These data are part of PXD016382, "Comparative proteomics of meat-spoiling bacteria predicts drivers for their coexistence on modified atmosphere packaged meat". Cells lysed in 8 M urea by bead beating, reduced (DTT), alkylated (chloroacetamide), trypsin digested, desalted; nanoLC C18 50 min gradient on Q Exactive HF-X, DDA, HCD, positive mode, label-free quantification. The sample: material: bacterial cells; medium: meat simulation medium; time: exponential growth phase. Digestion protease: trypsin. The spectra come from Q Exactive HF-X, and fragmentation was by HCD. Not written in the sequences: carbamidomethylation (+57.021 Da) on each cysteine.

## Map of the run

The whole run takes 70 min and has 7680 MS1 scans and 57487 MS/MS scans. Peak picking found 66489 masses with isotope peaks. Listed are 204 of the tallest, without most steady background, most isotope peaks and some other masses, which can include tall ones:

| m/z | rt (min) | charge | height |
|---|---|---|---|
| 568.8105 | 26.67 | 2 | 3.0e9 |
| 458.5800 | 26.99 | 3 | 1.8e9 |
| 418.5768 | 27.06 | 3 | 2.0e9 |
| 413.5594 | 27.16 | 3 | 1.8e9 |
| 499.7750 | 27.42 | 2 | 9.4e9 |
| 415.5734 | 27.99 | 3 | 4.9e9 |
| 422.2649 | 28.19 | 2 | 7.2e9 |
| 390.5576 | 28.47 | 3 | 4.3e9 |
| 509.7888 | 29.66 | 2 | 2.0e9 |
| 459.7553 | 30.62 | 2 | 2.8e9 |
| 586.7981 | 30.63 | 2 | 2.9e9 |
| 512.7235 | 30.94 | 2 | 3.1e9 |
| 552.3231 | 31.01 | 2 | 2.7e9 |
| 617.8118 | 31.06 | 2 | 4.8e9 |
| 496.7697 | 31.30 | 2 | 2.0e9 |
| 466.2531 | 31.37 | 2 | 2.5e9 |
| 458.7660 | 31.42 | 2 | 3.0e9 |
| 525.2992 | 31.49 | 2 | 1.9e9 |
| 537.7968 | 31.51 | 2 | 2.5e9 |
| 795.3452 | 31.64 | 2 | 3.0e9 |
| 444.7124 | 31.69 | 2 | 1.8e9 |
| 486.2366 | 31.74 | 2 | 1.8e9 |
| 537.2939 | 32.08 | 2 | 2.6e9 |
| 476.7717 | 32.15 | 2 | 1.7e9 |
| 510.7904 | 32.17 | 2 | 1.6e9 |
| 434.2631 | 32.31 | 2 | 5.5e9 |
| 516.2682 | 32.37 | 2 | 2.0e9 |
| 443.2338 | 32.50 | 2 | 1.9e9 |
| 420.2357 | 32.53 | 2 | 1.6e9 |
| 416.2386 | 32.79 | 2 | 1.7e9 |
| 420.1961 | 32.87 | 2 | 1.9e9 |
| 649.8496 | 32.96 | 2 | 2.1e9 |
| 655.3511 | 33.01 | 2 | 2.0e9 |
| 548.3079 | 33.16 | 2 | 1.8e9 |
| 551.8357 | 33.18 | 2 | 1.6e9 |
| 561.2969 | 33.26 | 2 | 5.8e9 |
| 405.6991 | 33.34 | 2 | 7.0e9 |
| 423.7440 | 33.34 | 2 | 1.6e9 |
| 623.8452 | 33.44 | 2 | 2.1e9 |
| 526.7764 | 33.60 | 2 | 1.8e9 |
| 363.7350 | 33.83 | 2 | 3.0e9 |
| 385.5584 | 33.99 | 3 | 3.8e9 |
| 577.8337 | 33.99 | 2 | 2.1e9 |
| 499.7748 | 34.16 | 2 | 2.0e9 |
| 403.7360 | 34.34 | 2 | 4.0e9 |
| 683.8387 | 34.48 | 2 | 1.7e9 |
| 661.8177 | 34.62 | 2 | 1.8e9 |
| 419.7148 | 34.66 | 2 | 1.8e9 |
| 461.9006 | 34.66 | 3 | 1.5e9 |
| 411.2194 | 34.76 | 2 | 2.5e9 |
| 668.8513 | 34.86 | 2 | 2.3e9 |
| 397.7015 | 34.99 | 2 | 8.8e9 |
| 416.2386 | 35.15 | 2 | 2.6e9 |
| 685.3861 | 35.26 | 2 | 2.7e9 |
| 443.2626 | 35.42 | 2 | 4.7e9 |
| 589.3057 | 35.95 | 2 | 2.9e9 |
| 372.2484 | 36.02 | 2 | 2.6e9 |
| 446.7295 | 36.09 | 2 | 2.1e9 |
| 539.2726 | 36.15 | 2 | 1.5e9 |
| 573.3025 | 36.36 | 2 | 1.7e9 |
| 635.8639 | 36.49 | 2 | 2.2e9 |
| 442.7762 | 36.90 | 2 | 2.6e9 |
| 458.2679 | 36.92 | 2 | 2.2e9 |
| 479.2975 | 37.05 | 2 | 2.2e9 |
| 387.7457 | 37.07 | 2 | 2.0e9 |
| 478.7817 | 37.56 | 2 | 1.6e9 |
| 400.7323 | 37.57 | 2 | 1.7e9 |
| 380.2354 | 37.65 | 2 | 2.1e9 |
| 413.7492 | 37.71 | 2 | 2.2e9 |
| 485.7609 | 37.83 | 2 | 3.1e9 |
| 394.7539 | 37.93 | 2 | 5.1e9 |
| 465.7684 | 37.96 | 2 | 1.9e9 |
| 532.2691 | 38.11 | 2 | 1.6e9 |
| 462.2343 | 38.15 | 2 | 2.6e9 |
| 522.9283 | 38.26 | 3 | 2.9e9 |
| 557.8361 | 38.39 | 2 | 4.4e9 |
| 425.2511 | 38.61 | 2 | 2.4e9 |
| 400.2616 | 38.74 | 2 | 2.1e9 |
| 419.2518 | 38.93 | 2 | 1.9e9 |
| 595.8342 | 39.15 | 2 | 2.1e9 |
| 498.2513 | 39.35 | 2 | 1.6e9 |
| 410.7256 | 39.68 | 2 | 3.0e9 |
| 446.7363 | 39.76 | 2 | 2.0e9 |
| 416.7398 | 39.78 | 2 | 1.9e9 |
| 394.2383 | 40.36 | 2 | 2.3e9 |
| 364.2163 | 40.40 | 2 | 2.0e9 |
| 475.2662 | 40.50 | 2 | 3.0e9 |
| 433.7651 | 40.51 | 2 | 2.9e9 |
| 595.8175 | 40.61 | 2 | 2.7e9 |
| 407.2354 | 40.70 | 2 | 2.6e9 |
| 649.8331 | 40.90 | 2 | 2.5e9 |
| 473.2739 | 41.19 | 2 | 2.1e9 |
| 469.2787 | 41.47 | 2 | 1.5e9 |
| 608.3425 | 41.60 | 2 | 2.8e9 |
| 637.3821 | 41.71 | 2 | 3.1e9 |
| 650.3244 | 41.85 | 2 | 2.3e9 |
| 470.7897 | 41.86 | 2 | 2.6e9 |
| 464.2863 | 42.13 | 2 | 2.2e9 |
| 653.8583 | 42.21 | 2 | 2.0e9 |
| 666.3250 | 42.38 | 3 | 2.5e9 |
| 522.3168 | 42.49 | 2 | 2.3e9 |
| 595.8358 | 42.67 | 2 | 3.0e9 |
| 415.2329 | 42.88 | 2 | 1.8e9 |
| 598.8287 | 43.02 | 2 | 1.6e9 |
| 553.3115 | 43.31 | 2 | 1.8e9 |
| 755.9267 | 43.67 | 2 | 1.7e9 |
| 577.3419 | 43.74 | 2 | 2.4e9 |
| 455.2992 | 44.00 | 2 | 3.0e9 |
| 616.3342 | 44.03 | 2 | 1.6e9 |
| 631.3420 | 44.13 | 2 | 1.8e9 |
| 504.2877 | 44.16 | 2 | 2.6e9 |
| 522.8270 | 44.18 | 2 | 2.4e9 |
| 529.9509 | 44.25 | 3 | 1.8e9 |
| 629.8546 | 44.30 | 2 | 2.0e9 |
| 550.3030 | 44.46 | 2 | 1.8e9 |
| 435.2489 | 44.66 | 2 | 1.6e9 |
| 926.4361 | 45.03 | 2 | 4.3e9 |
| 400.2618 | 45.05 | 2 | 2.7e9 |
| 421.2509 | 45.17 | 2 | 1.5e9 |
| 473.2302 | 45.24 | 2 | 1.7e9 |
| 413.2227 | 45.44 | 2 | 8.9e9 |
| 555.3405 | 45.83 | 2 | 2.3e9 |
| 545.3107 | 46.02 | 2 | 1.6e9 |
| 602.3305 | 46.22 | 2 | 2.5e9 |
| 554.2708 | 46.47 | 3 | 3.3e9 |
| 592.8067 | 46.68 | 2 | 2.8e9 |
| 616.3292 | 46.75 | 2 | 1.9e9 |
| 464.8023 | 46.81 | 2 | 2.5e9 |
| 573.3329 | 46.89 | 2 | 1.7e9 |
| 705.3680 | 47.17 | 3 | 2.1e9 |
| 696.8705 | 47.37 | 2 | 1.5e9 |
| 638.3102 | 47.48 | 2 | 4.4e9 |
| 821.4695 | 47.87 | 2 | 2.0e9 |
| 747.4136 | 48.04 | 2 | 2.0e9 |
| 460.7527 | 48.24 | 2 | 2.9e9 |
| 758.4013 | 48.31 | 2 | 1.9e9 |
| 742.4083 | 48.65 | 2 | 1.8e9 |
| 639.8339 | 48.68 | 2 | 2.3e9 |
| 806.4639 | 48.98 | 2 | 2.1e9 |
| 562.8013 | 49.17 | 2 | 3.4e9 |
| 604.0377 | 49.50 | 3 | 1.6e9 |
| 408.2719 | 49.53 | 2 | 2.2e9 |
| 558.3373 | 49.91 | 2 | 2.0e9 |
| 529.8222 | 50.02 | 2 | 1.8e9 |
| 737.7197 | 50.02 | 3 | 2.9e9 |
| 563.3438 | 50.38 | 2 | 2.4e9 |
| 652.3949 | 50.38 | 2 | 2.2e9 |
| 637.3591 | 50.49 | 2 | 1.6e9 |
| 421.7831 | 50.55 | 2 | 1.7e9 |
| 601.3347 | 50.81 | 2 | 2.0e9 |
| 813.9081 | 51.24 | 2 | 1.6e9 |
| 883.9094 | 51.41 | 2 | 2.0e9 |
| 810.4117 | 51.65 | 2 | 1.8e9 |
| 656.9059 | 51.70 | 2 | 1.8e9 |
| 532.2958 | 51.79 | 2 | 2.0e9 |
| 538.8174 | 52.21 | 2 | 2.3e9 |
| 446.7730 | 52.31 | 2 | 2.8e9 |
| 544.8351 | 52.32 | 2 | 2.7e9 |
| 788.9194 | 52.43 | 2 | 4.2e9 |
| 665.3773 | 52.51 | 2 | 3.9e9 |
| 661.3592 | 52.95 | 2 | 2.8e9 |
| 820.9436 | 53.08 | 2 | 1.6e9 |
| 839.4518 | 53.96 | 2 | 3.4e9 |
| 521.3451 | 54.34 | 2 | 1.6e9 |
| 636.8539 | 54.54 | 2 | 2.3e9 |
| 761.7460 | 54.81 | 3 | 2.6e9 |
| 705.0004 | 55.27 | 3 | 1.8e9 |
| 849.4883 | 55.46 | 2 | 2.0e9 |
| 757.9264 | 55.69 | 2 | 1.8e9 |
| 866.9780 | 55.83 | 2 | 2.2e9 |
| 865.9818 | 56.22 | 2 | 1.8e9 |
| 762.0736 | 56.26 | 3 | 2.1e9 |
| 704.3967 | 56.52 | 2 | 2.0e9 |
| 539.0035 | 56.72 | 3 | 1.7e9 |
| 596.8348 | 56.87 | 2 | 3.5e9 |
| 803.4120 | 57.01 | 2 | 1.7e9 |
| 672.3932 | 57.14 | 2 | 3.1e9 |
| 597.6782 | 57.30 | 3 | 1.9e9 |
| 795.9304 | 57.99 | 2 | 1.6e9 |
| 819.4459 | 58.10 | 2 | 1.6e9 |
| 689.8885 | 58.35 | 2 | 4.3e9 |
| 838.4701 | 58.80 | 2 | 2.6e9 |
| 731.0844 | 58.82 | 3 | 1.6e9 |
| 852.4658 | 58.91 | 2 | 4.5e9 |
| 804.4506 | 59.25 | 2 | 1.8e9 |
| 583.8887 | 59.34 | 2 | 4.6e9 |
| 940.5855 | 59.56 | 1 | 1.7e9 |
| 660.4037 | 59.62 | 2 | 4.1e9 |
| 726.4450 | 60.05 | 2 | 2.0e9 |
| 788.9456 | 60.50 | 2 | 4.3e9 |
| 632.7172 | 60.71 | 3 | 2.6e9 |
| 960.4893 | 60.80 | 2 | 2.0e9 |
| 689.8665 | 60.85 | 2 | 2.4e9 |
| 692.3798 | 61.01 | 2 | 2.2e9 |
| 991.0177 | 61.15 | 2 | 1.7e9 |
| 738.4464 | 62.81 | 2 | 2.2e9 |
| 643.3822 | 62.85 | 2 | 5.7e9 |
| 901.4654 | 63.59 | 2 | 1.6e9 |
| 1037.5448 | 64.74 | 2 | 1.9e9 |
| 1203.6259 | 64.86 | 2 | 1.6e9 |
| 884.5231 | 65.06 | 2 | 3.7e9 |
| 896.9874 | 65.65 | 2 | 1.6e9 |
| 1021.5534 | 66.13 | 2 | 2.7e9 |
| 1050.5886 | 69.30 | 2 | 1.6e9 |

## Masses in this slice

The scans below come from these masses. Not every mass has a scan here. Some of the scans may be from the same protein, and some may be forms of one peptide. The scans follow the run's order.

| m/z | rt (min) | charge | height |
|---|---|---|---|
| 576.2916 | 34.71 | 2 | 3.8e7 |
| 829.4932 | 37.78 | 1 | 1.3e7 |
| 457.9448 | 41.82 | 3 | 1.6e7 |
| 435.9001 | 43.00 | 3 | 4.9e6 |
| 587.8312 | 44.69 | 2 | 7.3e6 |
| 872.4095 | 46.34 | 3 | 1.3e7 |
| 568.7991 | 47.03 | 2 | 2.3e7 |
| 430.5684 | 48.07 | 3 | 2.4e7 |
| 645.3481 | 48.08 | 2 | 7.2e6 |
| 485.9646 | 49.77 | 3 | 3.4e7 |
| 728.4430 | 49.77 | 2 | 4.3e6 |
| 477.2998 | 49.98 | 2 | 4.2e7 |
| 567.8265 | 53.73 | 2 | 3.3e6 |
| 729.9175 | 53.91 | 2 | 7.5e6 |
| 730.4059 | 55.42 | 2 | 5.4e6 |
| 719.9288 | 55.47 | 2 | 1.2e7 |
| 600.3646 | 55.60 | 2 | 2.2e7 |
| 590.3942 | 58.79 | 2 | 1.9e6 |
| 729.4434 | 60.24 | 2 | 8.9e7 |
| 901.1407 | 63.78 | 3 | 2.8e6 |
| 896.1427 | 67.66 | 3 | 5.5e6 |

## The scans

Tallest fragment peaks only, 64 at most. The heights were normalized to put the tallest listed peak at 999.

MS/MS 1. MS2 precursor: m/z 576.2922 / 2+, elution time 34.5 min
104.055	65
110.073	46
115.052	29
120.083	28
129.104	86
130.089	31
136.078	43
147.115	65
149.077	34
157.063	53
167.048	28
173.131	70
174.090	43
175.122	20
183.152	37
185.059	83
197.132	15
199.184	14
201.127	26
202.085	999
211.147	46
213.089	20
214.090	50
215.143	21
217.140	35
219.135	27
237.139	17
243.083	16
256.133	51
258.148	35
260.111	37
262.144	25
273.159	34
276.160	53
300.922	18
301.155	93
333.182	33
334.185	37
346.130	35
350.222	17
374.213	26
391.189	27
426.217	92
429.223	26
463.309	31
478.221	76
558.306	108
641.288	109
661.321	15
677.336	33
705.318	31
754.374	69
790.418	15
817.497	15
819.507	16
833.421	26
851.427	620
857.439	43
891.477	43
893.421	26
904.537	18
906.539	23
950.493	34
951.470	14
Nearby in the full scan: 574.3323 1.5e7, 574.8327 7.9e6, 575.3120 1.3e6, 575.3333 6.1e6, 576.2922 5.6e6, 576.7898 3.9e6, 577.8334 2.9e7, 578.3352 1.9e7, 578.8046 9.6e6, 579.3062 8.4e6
Fragment annotation:
147.115: y1
276.160: y2
391.189: y3
478.221: y4
641.288: y5
754.374: y6
851.427: y7
426.217: y7^2
950.493: y8
202.085: b2
301.155: b3
129.104: y1-H2O
130.089: y1-NH3
258.148: y2-H2O
833.421: y7-H2O
185.059: b2-NH3
174.090: a2
273.159: a3
183.152: int PL-CO
197.132: int VP
211.147: int PL
374.213: int PLY
705.318: int PLYSDE
136.078: immonium Y
Candidate sequences:
#1 SNVPLYSDEK 99%
From: Teichoic acid ABC transporter ATP-binding protein (CNY62_01045, A0A1D2LZJ6)

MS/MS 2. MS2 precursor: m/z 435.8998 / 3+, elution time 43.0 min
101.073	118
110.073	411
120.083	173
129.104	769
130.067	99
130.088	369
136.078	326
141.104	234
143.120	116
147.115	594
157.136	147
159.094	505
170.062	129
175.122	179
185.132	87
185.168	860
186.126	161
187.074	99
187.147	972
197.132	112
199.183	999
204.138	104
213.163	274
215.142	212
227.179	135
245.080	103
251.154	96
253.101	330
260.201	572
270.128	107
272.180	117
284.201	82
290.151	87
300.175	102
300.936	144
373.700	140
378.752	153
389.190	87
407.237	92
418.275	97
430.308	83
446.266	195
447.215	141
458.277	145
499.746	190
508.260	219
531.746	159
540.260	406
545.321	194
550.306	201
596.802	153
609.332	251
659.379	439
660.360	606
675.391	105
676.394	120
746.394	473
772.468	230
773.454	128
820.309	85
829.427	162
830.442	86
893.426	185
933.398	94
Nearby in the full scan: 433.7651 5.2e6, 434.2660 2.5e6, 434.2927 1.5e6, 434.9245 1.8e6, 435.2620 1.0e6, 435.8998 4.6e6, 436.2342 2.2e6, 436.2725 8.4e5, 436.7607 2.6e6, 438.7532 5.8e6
Fragment annotation:
147.115: y1
260.201: y2
446.266: y4
609.332: y5
746.394: y6
373.700: y6^2
893.426: y7
447.215: y7^2
540.260: y8^2
596.802: y9^2
227.179: b2
129.104: y1-H2O
130.088: y1-NH3
829.427: y7-CH4SO
508.260: y8-CH4SO^2
531.746: y8-NH3^2
199.183: a2
110.073: immonium H
136.078: immonium Y
159.094: immonium W
Candidate sequences:
#1 IIWM[Oxidation]HYGELK 99%
From: Teichoic acid ABC transporter ATP-binding protein (CNY62_01045, A0A1D2LZJ6)

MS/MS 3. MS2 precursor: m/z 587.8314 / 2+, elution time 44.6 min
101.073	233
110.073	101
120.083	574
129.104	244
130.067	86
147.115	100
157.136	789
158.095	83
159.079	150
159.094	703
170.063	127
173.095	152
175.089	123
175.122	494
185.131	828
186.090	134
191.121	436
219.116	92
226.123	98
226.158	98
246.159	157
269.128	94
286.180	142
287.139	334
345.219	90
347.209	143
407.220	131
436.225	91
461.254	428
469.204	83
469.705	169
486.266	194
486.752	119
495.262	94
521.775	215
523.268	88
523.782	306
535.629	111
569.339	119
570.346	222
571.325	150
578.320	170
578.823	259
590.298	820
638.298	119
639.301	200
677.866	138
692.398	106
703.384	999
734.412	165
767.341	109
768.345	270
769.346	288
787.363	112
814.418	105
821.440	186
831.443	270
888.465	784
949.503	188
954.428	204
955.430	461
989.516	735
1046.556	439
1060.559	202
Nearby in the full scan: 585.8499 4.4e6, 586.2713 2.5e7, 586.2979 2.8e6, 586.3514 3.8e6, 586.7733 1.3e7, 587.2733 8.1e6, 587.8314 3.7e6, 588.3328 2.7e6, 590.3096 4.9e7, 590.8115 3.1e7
Fragment annotation:
175.122: y1
692.398: y5
821.440: y6
949.503: y7
1046.556: y8
523.782: y8^2
226.158: b2
158.095: y1-NH3
578.823: precursor-H2O^2
101.073: immonium Q
120.083: immonium F
159.094: immonium W
Candidate sequences:
#1 KPQEFWALR 99%
From: Teichoic acid ABC transporter ATP-binding protein (CNY62_01045, A0A1D2LZJ6)

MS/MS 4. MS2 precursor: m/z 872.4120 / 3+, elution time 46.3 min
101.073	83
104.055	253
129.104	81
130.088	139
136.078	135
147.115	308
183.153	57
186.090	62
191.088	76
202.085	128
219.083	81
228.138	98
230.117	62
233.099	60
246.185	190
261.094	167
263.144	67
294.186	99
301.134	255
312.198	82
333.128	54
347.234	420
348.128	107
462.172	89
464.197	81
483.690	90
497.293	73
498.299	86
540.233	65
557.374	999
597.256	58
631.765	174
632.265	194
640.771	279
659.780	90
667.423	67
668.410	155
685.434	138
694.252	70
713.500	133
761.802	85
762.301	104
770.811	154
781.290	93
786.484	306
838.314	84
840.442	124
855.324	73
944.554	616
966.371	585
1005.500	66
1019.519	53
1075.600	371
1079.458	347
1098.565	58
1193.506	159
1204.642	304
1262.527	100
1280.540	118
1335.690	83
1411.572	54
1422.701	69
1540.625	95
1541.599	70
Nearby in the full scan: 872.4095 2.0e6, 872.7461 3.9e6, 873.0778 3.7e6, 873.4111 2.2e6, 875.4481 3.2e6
Fragment annotation:
147.115: y1
246.185: y2
347.234: y3
557.374: y5
685.434: y6
786.484: y7
944.554: y9
1075.600: y10
1204.642: y11
1335.690: y12
301.134: b2
464.197: b3
694.252: b5
781.290: b6
838.314: b7
966.371: b8
483.690: b8^2
1079.458: b9
540.233: b9^2
1193.506: b10
597.256: b10^2
1280.540: b11
640.771: b11^2
1411.572: b12
1540.625: b13
770.811: b13^2
129.104: y1-H2O
130.088: y1-NH3
667.423: y6-H2O
668.410: y6-NH3
1262.527: b11-H2O
631.765: b11-H2O^2
761.802: b13-H2O^2
762.301: b13-NH3^2
186.090: int GQ
191.088: int SM-CO
202.085: int NS
219.083: int SM
228.138: int IN
230.117: int TQ
233.099: int ME-CO
261.094: int ME
294.186: int PIT-H2O
312.198: int PIT
333.128: int NSM
348.128: int SME
462.172: int NSME
101.073: immonium Q
104.055: immonium M
136.078: immonium Y
632.265: b11-H2O^2 iso1
Candidate sequences:
#1 YHYDDSGQINSMEMASTQPITVK 99%
From: Teichoic acid ABC transporter ATP-binding protein (CNY62_01045, A0A1D2LZJ6)

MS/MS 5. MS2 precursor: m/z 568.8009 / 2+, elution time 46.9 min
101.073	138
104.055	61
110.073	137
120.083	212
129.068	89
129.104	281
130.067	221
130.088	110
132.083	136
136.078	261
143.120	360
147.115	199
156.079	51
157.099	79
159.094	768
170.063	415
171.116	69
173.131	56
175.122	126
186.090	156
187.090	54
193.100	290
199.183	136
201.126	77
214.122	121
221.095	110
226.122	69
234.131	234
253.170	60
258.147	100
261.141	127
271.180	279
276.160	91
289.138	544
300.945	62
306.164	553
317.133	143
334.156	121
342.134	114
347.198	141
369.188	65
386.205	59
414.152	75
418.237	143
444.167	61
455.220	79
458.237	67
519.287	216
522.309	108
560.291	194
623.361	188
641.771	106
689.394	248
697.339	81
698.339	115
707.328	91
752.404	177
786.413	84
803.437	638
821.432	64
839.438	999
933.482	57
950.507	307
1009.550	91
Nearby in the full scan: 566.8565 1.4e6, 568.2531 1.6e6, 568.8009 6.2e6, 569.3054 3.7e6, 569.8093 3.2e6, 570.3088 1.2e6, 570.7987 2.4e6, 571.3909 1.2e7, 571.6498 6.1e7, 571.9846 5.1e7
Fragment annotation:
147.115: y1
276.160: y2
347.198: y3
418.237: y4
519.287: y5
689.394: y7
803.437: y8
950.507: y9
334.156: b2
129.104: y1-H2O
130.088: y1-NH3
258.147: y2-H2O
786.413: y8-NH3
933.482: y9-NH3
306.164: a2
560.291: precursor-NH3^2
120.083: immonium F
159.094: immonium W
Candidate sequences:
#1 WFNGLTAAEK 99%
From: Teichoic acid ABC transporter ATP-binding protein (CNY62_01045, A0A1D2LZJ6)
Probably mixed in: GAGISETFTVR (2+), giving b2 129.068, y1 175.122, b3 186.090, y4 522.309, y5 623.361, y6 752.404, y7 839.438, y9 1009.550

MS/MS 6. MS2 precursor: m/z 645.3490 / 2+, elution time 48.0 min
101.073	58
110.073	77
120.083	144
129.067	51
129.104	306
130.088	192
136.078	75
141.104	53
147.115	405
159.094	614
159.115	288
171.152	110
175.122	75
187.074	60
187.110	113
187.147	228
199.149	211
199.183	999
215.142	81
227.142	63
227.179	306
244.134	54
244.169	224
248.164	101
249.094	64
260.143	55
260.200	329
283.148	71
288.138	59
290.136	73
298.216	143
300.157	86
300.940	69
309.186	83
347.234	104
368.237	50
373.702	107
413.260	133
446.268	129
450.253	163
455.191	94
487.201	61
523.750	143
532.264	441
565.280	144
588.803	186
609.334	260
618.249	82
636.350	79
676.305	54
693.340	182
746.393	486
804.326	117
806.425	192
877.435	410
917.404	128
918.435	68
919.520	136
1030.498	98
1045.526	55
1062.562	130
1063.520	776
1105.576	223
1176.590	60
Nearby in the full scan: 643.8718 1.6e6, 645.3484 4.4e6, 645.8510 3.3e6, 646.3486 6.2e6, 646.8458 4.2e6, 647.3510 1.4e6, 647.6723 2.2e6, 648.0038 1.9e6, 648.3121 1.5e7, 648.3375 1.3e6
Relative to scan 2, this peptide measures about 15.99 Da lighter. The peaks in common include that scan's b2, y1, y2, y4, y5, y6 and y6^2. Moved by the same mass, divided by the ion's charge: scan 2's y7 to 877.435, y8^2 to 532.264, y9^2 to 588.803.
Fragment annotation:
147.115: y1
260.200: y2
446.268: y4
609.334: y5
746.393: y6
373.702: y6^2
877.435: y7
1063.520: y8
532.264: y8^2
588.803: y9^2
227.179: b2
413.260: b3
1030.498: b8
129.104: y1-H2O
130.088: y1-NH3
523.750: y8-NH3^2
199.183: a2
187.074: int GE
300.157: int GEL
455.191: int WMH
487.201: int HYGE
110.073: immonium H
136.078: immonium Y
159.094: immonium W
Candidate sequences:
#1 IIWMHYGELK 99%
From: Teichoic acid ABC transporter ATP-binding protein (CNY62_01045, A0A1D2LZJ6)

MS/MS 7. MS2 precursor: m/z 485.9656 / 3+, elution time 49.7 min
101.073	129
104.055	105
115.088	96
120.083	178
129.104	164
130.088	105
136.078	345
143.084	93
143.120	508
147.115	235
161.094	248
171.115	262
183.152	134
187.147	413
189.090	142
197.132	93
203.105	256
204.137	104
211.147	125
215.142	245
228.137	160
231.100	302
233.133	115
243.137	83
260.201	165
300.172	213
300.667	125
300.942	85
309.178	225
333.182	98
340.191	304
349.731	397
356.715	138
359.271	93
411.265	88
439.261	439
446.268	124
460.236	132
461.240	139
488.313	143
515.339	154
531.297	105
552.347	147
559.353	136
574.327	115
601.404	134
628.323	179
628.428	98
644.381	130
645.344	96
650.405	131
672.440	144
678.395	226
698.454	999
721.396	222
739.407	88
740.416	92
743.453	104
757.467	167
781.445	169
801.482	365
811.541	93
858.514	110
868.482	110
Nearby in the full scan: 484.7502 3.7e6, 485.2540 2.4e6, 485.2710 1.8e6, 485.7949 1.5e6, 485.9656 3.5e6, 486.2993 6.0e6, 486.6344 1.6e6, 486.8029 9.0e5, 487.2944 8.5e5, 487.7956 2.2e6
Fragment annotation:
147.115: y1
260.201: y2
359.271: y3
488.313: y4
601.404: y5
698.454: y6
349.731: y6^2
811.541: y7
645.344: b5
129.104: y1-H2O
130.088: y1-NH3
120.083: b2-H2O^2
628.323: b5-NH3
740.416: b6-H2O
101.073: a1
340.191: int PLE
439.261: int PLEV
552.347: int PLEVI
136.078: immonium Y
Candidate sequences:
#1 QKQPYLPLEVIK 99%
From: Teichoic acid ABC transporter ATP-binding protein (CNY62_01045, A0A1D2LZJ6)
Probably mixed in: AVELLLEGK (2+), giving b2 171.115, y2 204.137, y3 333.182, y4 446.268, y5 559.353, y6 672.440, y7 801.482

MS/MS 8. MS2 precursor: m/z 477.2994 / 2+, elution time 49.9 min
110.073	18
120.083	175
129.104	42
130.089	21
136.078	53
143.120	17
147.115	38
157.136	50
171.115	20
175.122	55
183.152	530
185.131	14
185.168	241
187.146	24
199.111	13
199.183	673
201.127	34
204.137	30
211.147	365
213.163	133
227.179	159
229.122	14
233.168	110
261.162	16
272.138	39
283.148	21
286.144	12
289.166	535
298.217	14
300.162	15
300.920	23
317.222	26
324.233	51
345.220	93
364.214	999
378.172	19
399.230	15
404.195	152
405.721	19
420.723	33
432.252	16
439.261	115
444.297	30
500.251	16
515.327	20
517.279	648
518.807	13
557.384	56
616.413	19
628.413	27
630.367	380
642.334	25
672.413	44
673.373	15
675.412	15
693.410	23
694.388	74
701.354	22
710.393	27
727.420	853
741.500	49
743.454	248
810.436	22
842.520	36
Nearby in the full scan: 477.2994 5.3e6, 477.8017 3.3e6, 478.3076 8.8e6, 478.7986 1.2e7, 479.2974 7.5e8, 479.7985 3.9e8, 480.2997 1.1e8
Fragment annotation:
175.122: y1
289.166: y2
404.195: y3
517.279: y4
630.367: y5
727.420: y6
364.214: y6^2
227.179: b2
324.233: b3
272.138: y2-NH3
500.251: y4-NH3
710.393: y6-NH3
199.183: a2
183.152: int IP-CO
201.127: int ID-CO
211.147: int IP
229.122: int ID
439.261: int PLID
Candidate sequences:
#1 LIPLIDNR 99%
From: Teichoic acid ABC transporter ATP-binding protein (CNY62_01045, A0A1D2LZJ6)

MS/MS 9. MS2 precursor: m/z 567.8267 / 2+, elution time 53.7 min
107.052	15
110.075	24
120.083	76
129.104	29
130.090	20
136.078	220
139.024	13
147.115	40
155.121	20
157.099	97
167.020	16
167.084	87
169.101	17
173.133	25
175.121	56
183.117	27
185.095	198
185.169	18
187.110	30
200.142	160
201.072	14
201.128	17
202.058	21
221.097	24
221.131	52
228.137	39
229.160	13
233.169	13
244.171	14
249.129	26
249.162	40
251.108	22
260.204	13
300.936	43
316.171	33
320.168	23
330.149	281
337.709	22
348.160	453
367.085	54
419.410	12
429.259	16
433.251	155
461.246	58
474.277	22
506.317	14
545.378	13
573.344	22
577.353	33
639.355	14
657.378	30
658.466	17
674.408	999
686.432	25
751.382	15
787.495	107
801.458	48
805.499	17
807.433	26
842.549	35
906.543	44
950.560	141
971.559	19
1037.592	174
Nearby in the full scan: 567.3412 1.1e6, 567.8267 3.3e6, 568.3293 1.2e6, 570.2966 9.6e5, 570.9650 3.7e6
Fragment annotation: nothing assigned
Candidate sequences: no reliable match

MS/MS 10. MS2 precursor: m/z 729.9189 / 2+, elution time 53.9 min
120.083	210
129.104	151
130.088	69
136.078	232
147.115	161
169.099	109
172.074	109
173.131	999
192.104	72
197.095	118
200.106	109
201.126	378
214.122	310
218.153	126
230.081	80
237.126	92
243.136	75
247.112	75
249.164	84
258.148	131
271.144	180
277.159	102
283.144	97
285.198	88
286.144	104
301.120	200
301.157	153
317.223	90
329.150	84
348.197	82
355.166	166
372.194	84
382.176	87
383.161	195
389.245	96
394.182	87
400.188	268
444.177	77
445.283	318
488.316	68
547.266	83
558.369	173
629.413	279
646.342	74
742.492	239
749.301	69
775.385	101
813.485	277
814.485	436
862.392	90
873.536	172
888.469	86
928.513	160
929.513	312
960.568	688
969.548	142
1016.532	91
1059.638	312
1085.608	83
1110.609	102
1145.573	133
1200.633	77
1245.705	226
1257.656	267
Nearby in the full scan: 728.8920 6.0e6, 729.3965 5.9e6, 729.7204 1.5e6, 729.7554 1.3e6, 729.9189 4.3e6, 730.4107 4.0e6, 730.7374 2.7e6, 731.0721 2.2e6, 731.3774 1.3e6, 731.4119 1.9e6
Fragment annotation:
147.115: y1
317.223: y3
445.283: y5
558.369: y6
629.413: y7
742.492: y8
873.536: y9
960.568: y10
1059.638: y11
1245.705: y13
214.122: b2
271.144: b3
400.188: b4
129.104: y1-H2O
130.088: y1-NH3
197.095: b2-NH3
382.176: b4-H2O
383.161: b4-NH3
372.194: a4
286.144: int GEV
301.120: int NGE
Candidate sequences:
#1 VNGEVSMIAIGAGLK 90%
From: Teichoic acid ABC transporter ATP-binding protein (CNY62_01045, A0A1D2LZJ6)
Probably mixed in: AGAIEQLEVWGER (2+), giving b3 200.106, y4 547.266, y5 646.342, y6 775.385, y7 888.469, y8 1016.532, y9 1145.573

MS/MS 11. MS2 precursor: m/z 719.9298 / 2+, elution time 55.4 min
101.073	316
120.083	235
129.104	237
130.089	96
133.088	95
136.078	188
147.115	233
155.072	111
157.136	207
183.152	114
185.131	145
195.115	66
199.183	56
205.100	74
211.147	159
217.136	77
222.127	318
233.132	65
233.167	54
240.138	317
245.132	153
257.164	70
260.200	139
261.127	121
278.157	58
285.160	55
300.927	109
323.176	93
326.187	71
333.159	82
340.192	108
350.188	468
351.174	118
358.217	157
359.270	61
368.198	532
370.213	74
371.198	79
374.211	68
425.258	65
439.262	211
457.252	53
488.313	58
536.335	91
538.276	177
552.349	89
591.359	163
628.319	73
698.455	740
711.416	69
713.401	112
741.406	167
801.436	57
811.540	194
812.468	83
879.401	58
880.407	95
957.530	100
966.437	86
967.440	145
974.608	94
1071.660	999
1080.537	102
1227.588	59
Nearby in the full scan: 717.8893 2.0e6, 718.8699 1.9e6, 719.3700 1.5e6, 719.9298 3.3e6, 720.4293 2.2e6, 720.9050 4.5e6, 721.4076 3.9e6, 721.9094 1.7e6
Relative to scan 7, this peptide measures about 17.03 Da lighter. Recurring here: scan 7's y1, y2, y3, y4, y6 and y7. Moved by the same mass: scan 7's b5 to 628.319.
Fragment annotation:
147.115: y1
260.200: y2
359.270: y3
488.313: y4
698.455: y6
811.540: y7
974.608: y8
1071.660: y9
536.335: y9^2
240.138: b2
368.198: b3
628.319: b5
741.406: b6
129.104: y1-H2O
130.089: y1-NH3
591.359: y10-H2O^2
222.127: b2-H2O
350.188: b3-H2O
351.174: b3-NH3
711.416: precursor-NH3^2
183.152: int LP-CO
211.147: int LP
233.132: int PY-CO
257.164: int KQ
261.127: int PY
340.192: int PLE
374.211: int PYL
439.262: int PLEV
552.349: int PLEVI
713.401: int PYLPLE
101.073: immonium Q
136.078: immonium Y
Candidate sequences:
#1 [Gln->pyro-Glu]-QKQPYLPLEVIK 99%
From: Teichoic acid ABC transporter ATP-binding protein (CNY62_01045, A0A1D2LZJ6)

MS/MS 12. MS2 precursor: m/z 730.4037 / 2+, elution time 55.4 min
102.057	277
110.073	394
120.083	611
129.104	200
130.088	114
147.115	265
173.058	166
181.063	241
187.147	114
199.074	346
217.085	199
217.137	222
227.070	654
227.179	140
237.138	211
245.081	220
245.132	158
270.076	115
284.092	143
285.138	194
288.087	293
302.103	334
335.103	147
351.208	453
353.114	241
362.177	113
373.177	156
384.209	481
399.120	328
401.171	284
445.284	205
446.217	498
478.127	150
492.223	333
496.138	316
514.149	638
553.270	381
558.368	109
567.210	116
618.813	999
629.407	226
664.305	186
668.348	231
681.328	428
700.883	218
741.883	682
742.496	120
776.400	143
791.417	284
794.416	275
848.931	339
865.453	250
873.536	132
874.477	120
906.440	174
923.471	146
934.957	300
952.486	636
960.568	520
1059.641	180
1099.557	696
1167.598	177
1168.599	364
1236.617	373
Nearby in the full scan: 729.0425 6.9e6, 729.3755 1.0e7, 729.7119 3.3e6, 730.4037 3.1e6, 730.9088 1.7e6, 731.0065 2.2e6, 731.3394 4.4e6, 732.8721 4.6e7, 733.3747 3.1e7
Compared with scan 10, the neutral mass is about 0.97 Da heavier. Shared peaks include that scan's y1, y5, y6, y7, y8, y9, y10 and y11.
Fragment annotation:
147.115: y1
445.284: y5
558.368: y6
629.407: y7
742.496: y8
873.536: y9
960.568: y10
1059.641: y11
401.171: b4
129.104: y1-H2O
130.088: y1-NH3
373.177: a4
102.057: immonium E
Candidate sequences:
#1 VN[Deamidated]GEVSMIAIGAGLK 90%
From: Teichoic acid ABC transporter ATP-binding protein (CNY62_01045, A0A1D2LZJ6)

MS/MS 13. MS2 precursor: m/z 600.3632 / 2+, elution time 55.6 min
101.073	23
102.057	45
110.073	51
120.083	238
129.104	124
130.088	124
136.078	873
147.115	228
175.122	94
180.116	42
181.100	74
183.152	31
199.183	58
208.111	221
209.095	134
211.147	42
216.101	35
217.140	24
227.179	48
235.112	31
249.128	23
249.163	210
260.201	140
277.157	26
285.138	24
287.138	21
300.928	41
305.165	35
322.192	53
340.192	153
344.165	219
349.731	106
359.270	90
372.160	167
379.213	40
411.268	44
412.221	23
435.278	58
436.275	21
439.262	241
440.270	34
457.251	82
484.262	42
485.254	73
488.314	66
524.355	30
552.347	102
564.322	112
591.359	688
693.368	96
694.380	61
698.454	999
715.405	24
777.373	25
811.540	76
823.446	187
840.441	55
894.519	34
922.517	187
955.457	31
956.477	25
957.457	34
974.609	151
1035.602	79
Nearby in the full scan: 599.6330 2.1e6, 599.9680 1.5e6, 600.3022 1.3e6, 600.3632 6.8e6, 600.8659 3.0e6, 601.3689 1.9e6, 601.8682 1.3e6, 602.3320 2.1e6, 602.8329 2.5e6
Compared with scan 7, the neutral mass is about 256.16 Da lighter. Recurring here: scan 7's y1, y2, y3, y4, y6, y6^2 and y7.
Fragment annotation:
147.115: y1
260.201: y2
359.270: y3
488.314: y4
698.454: y6
349.731: y6^2
811.540: y7
974.609: y8
129.104: y1-H2O
130.088: y1-NH3
208.111: b2-H2O
209.095: b2-NH3
372.160: b3-NH3
484.262: b4-H2O
823.446: b7-H2O
922.517: b8-H2O
1035.602: b9-H2O
101.073: a1
591.359: precursor-H2O^2
183.152: int LP-CO
211.147: int LP
249.163: int YL-CO
277.157: int YL
340.192: int PLE
439.262: int PLEV
552.347: int PLEVI
102.057: immonium E
136.078: immonium Y
Candidate sequences:
#1 QPYLPLEVIK 99%
From: Teichoic acid ABC transporter ATP-binding protein (CNY62_01045, A0A1D2LZJ6)
Probably mixed in: LQHFQTSDFEELFR (3+), giving y1 175.122, y2 322.192, b3 379.213, y3 435.278, y4 564.322, y5 693.368, y6 840.441, b8 957.457

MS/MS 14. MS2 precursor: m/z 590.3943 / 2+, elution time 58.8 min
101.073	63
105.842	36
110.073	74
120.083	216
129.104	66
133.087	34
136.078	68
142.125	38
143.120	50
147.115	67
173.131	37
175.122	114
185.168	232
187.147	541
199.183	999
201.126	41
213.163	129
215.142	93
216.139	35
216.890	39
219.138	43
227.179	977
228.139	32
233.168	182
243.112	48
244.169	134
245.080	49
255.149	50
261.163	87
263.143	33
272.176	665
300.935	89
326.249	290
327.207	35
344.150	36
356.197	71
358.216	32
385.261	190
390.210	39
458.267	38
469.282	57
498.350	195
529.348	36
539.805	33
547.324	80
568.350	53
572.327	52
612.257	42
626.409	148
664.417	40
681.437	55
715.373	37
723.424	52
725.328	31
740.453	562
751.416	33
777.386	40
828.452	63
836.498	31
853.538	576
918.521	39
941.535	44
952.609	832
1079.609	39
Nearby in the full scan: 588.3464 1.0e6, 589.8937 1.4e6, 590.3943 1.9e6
Fragment annotation: nothing assigned
Candidate sequences: no reliable match

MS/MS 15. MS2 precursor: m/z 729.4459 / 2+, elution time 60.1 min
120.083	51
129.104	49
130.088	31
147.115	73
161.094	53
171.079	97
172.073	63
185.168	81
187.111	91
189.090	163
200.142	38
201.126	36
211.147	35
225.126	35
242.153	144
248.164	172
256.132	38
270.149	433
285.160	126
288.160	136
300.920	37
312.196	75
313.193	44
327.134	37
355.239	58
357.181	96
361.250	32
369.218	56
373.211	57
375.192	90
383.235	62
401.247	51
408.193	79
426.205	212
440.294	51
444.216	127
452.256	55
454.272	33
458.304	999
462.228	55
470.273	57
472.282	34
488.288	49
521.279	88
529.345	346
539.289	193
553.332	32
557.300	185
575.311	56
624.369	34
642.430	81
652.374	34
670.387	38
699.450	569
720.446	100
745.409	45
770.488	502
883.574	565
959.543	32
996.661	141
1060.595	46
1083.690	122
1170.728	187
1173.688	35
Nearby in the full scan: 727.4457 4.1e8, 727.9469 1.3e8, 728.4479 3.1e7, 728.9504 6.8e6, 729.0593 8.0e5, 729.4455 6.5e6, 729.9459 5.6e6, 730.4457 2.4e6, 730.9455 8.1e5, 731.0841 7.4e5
Fragment annotation:
147.115: y1
248.164: y2
361.250: y3
458.304: y4
529.345: y5
642.430: y6
699.450: y7
770.488: y8
883.574: y9
996.661: y10
1083.690: y11
1170.728: y12
189.090: b2
288.160: b3
375.192: b4
462.228: b5
575.311: b6
129.104: y1-H2O
130.088: y1-NH3
440.294: y4-H2O
171.079: b2-H2O
270.149: b3-H2O
357.181: b4-H2O
444.216: b5-H2O
557.300: b6-H2O
670.387: b7-H2O
161.094: a2
187.111: int VS
201.126: int TV
211.147: int PL
242.153: int IAG
312.196: int PLT
313.193: int AGIA
355.239: int IIAG
383.235: int APLT
401.247: int SSII
Candidate sequences:
#1 STVSSIIAGIAPLTK 99%
From: Teichoic acid ABC transporter ATP-binding protein (CNY62_01045, A0A1D2LZJ6)
Probably mixed in: NGLLTTLAWGINGK (2+), giving b2 172.073, b3 285.160, y5 488.288, y7 745.409, y9 959.543, y10 1060.595

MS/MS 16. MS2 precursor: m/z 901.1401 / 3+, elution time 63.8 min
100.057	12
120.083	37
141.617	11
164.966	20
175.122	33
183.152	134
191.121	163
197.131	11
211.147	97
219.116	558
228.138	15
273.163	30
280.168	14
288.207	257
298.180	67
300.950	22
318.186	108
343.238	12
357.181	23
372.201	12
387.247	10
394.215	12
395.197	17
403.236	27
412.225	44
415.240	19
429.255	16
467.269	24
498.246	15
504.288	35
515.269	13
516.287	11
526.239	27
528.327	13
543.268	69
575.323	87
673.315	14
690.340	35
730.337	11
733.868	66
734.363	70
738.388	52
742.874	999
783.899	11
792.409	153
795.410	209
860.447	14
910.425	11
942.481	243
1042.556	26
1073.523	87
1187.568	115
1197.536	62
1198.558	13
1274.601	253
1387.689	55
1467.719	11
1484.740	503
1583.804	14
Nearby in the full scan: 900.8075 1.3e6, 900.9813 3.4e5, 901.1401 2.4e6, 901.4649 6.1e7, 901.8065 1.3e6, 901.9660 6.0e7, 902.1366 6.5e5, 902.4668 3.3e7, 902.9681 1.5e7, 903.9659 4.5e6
Fragment annotation: nothing assigned
Candidate sequences: unidentified

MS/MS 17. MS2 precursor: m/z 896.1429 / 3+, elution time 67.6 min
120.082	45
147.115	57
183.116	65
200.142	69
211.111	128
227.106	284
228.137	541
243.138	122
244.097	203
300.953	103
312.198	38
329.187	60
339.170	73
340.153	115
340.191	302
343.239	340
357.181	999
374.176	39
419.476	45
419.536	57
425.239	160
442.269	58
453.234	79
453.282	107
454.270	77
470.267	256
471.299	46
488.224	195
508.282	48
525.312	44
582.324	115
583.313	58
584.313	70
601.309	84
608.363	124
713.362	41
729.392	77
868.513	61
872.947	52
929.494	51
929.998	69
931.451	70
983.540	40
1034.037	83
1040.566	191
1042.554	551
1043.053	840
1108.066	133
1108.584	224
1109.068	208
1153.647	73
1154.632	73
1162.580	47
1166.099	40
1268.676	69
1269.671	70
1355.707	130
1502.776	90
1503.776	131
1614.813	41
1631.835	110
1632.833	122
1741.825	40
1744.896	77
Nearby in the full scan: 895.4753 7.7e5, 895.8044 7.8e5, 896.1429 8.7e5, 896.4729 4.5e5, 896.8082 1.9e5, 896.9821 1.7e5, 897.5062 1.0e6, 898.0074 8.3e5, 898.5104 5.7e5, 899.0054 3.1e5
Fragment annotation:
147.115: y1
343.239: y3
471.299: y4
608.363: y5
868.513: y7
983.540: y8
1040.566: y9
1153.647: y10
1268.676: y11
1355.707: y12
1502.776: y13
1631.835: y14
1744.896: y15
872.947: y15^2
929.494: y16^2
1042.554: y18^2
1108.066: y19^2
228.137: b2
357.181: b3
470.267: b4
601.309: b5
454.270: y4-NH3
1614.813: y14-NH3
1034.037: y18-NH3^2
211.111: b2-NH3
339.170: b3-H2O
340.153: b3-NH3
453.234: b4-NH3
1162.580: b20-H2O^2
200.142: a2
329.187: a3
442.269: a4
227.106: int PE
243.138: int EL
244.097: int NE
340.191: int PEI
374.176: int ELM
488.224: int NELM
582.324: int PEIIE
729.392: int PEIIEF
120.082: immonium F
929.998: y16^2 iso1
1043.053: y18^2 iso1
1269.671: y11 iso1
1503.776: y13 iso1
1632.833: y14 iso1
Candidate sequences:
#1 INELMPEIIEFSDLGDFIHQPVK picked at isotope +2 99%
From: Teichoic acid ABC transporter ATP-binding protein (CNY62_01045, A0A1D2LZJ6)

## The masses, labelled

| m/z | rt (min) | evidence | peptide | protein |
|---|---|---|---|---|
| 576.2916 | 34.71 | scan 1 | SNVPLYSDEK | Teichoic acid ABC transporter ATP-binding protein (A0A1D2LZJ6) |
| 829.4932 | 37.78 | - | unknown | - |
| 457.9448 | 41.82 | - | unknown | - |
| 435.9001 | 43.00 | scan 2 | IIWM[Oxidation]HYGELK | Teichoic acid ABC transporter ATP-binding protein (A0A1D2LZJ6) |
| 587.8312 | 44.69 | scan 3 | KPQEFWALR | Teichoic acid ABC transporter ATP-binding protein (A0A1D2LZJ6) |
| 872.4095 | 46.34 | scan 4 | YHYDDSGQINSMEMASTQPITVK | Teichoic acid ABC transporter ATP-binding protein (A0A1D2LZJ6) |
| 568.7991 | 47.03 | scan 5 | WFNGLTAAEK | Teichoic acid ABC transporter ATP-binding protein (A0A1D2LZJ6) |
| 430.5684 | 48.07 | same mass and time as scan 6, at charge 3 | IIWMHYGELK | Teichoic acid ABC transporter ATP-binding protein (A0A1D2LZJ6) |
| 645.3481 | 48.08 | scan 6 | IIWMHYGELK | Teichoic acid ABC transporter ATP-binding protein (A0A1D2LZJ6) |
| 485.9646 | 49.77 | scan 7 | QKQPYLPLEVIK | Teichoic acid ABC transporter ATP-binding protein (A0A1D2LZJ6) |
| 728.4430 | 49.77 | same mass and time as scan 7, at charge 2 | QKQPYLPLEVIK | Teichoic acid ABC transporter ATP-binding protein (A0A1D2LZJ6) |
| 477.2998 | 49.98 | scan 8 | LIPLIDNR | Teichoic acid ABC transporter ATP-binding protein (A0A1D2LZJ6) |
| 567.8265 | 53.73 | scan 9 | unknown | - |
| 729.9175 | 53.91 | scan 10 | VNGEVSMIAIGAGLK | Teichoic acid ABC transporter ATP-binding protein (A0A1D2LZJ6) |
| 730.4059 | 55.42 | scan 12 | VN[Deamidated]GEVSMIAIGAGLK | Teichoic acid ABC transporter ATP-binding protein (A0A1D2LZJ6) |
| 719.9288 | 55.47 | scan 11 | [Gln->pyro-Glu]-QKQPYLPLEVIK | Teichoic acid ABC transporter ATP-binding protein (A0A1D2LZJ6) |
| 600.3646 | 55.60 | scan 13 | QPYLPLEVIK | Teichoic acid ABC transporter ATP-binding protein (A0A1D2LZJ6) |
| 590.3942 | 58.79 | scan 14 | unknown | - |
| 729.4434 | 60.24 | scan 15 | STVSSIIAGIAPLTK | Teichoic acid ABC transporter ATP-binding protein (A0A1D2LZJ6) |
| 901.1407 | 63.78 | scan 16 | unknown | - |
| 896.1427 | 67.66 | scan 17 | INELMPEIIEFSDLGDFIHQPVK picked at isotope +2 | Teichoic acid ABC transporter ATP-binding protein (A0A1D2LZJ6) |

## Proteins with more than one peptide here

- Scans 1, 2, 3, 4, 5, 6, 7, 8, 10, 11, 12, 13, 15 and 17: 11 peptides of Teichoic acid ABC transporter ATP-binding protein (CNY62_01045, A0A1D2LZJ6). These scans cover residues 33-41, 64-78, 83-97, 120-142, 213-222, 240-249, 260-271, 356-365, 423-430 and 473-495 of its 534 residues.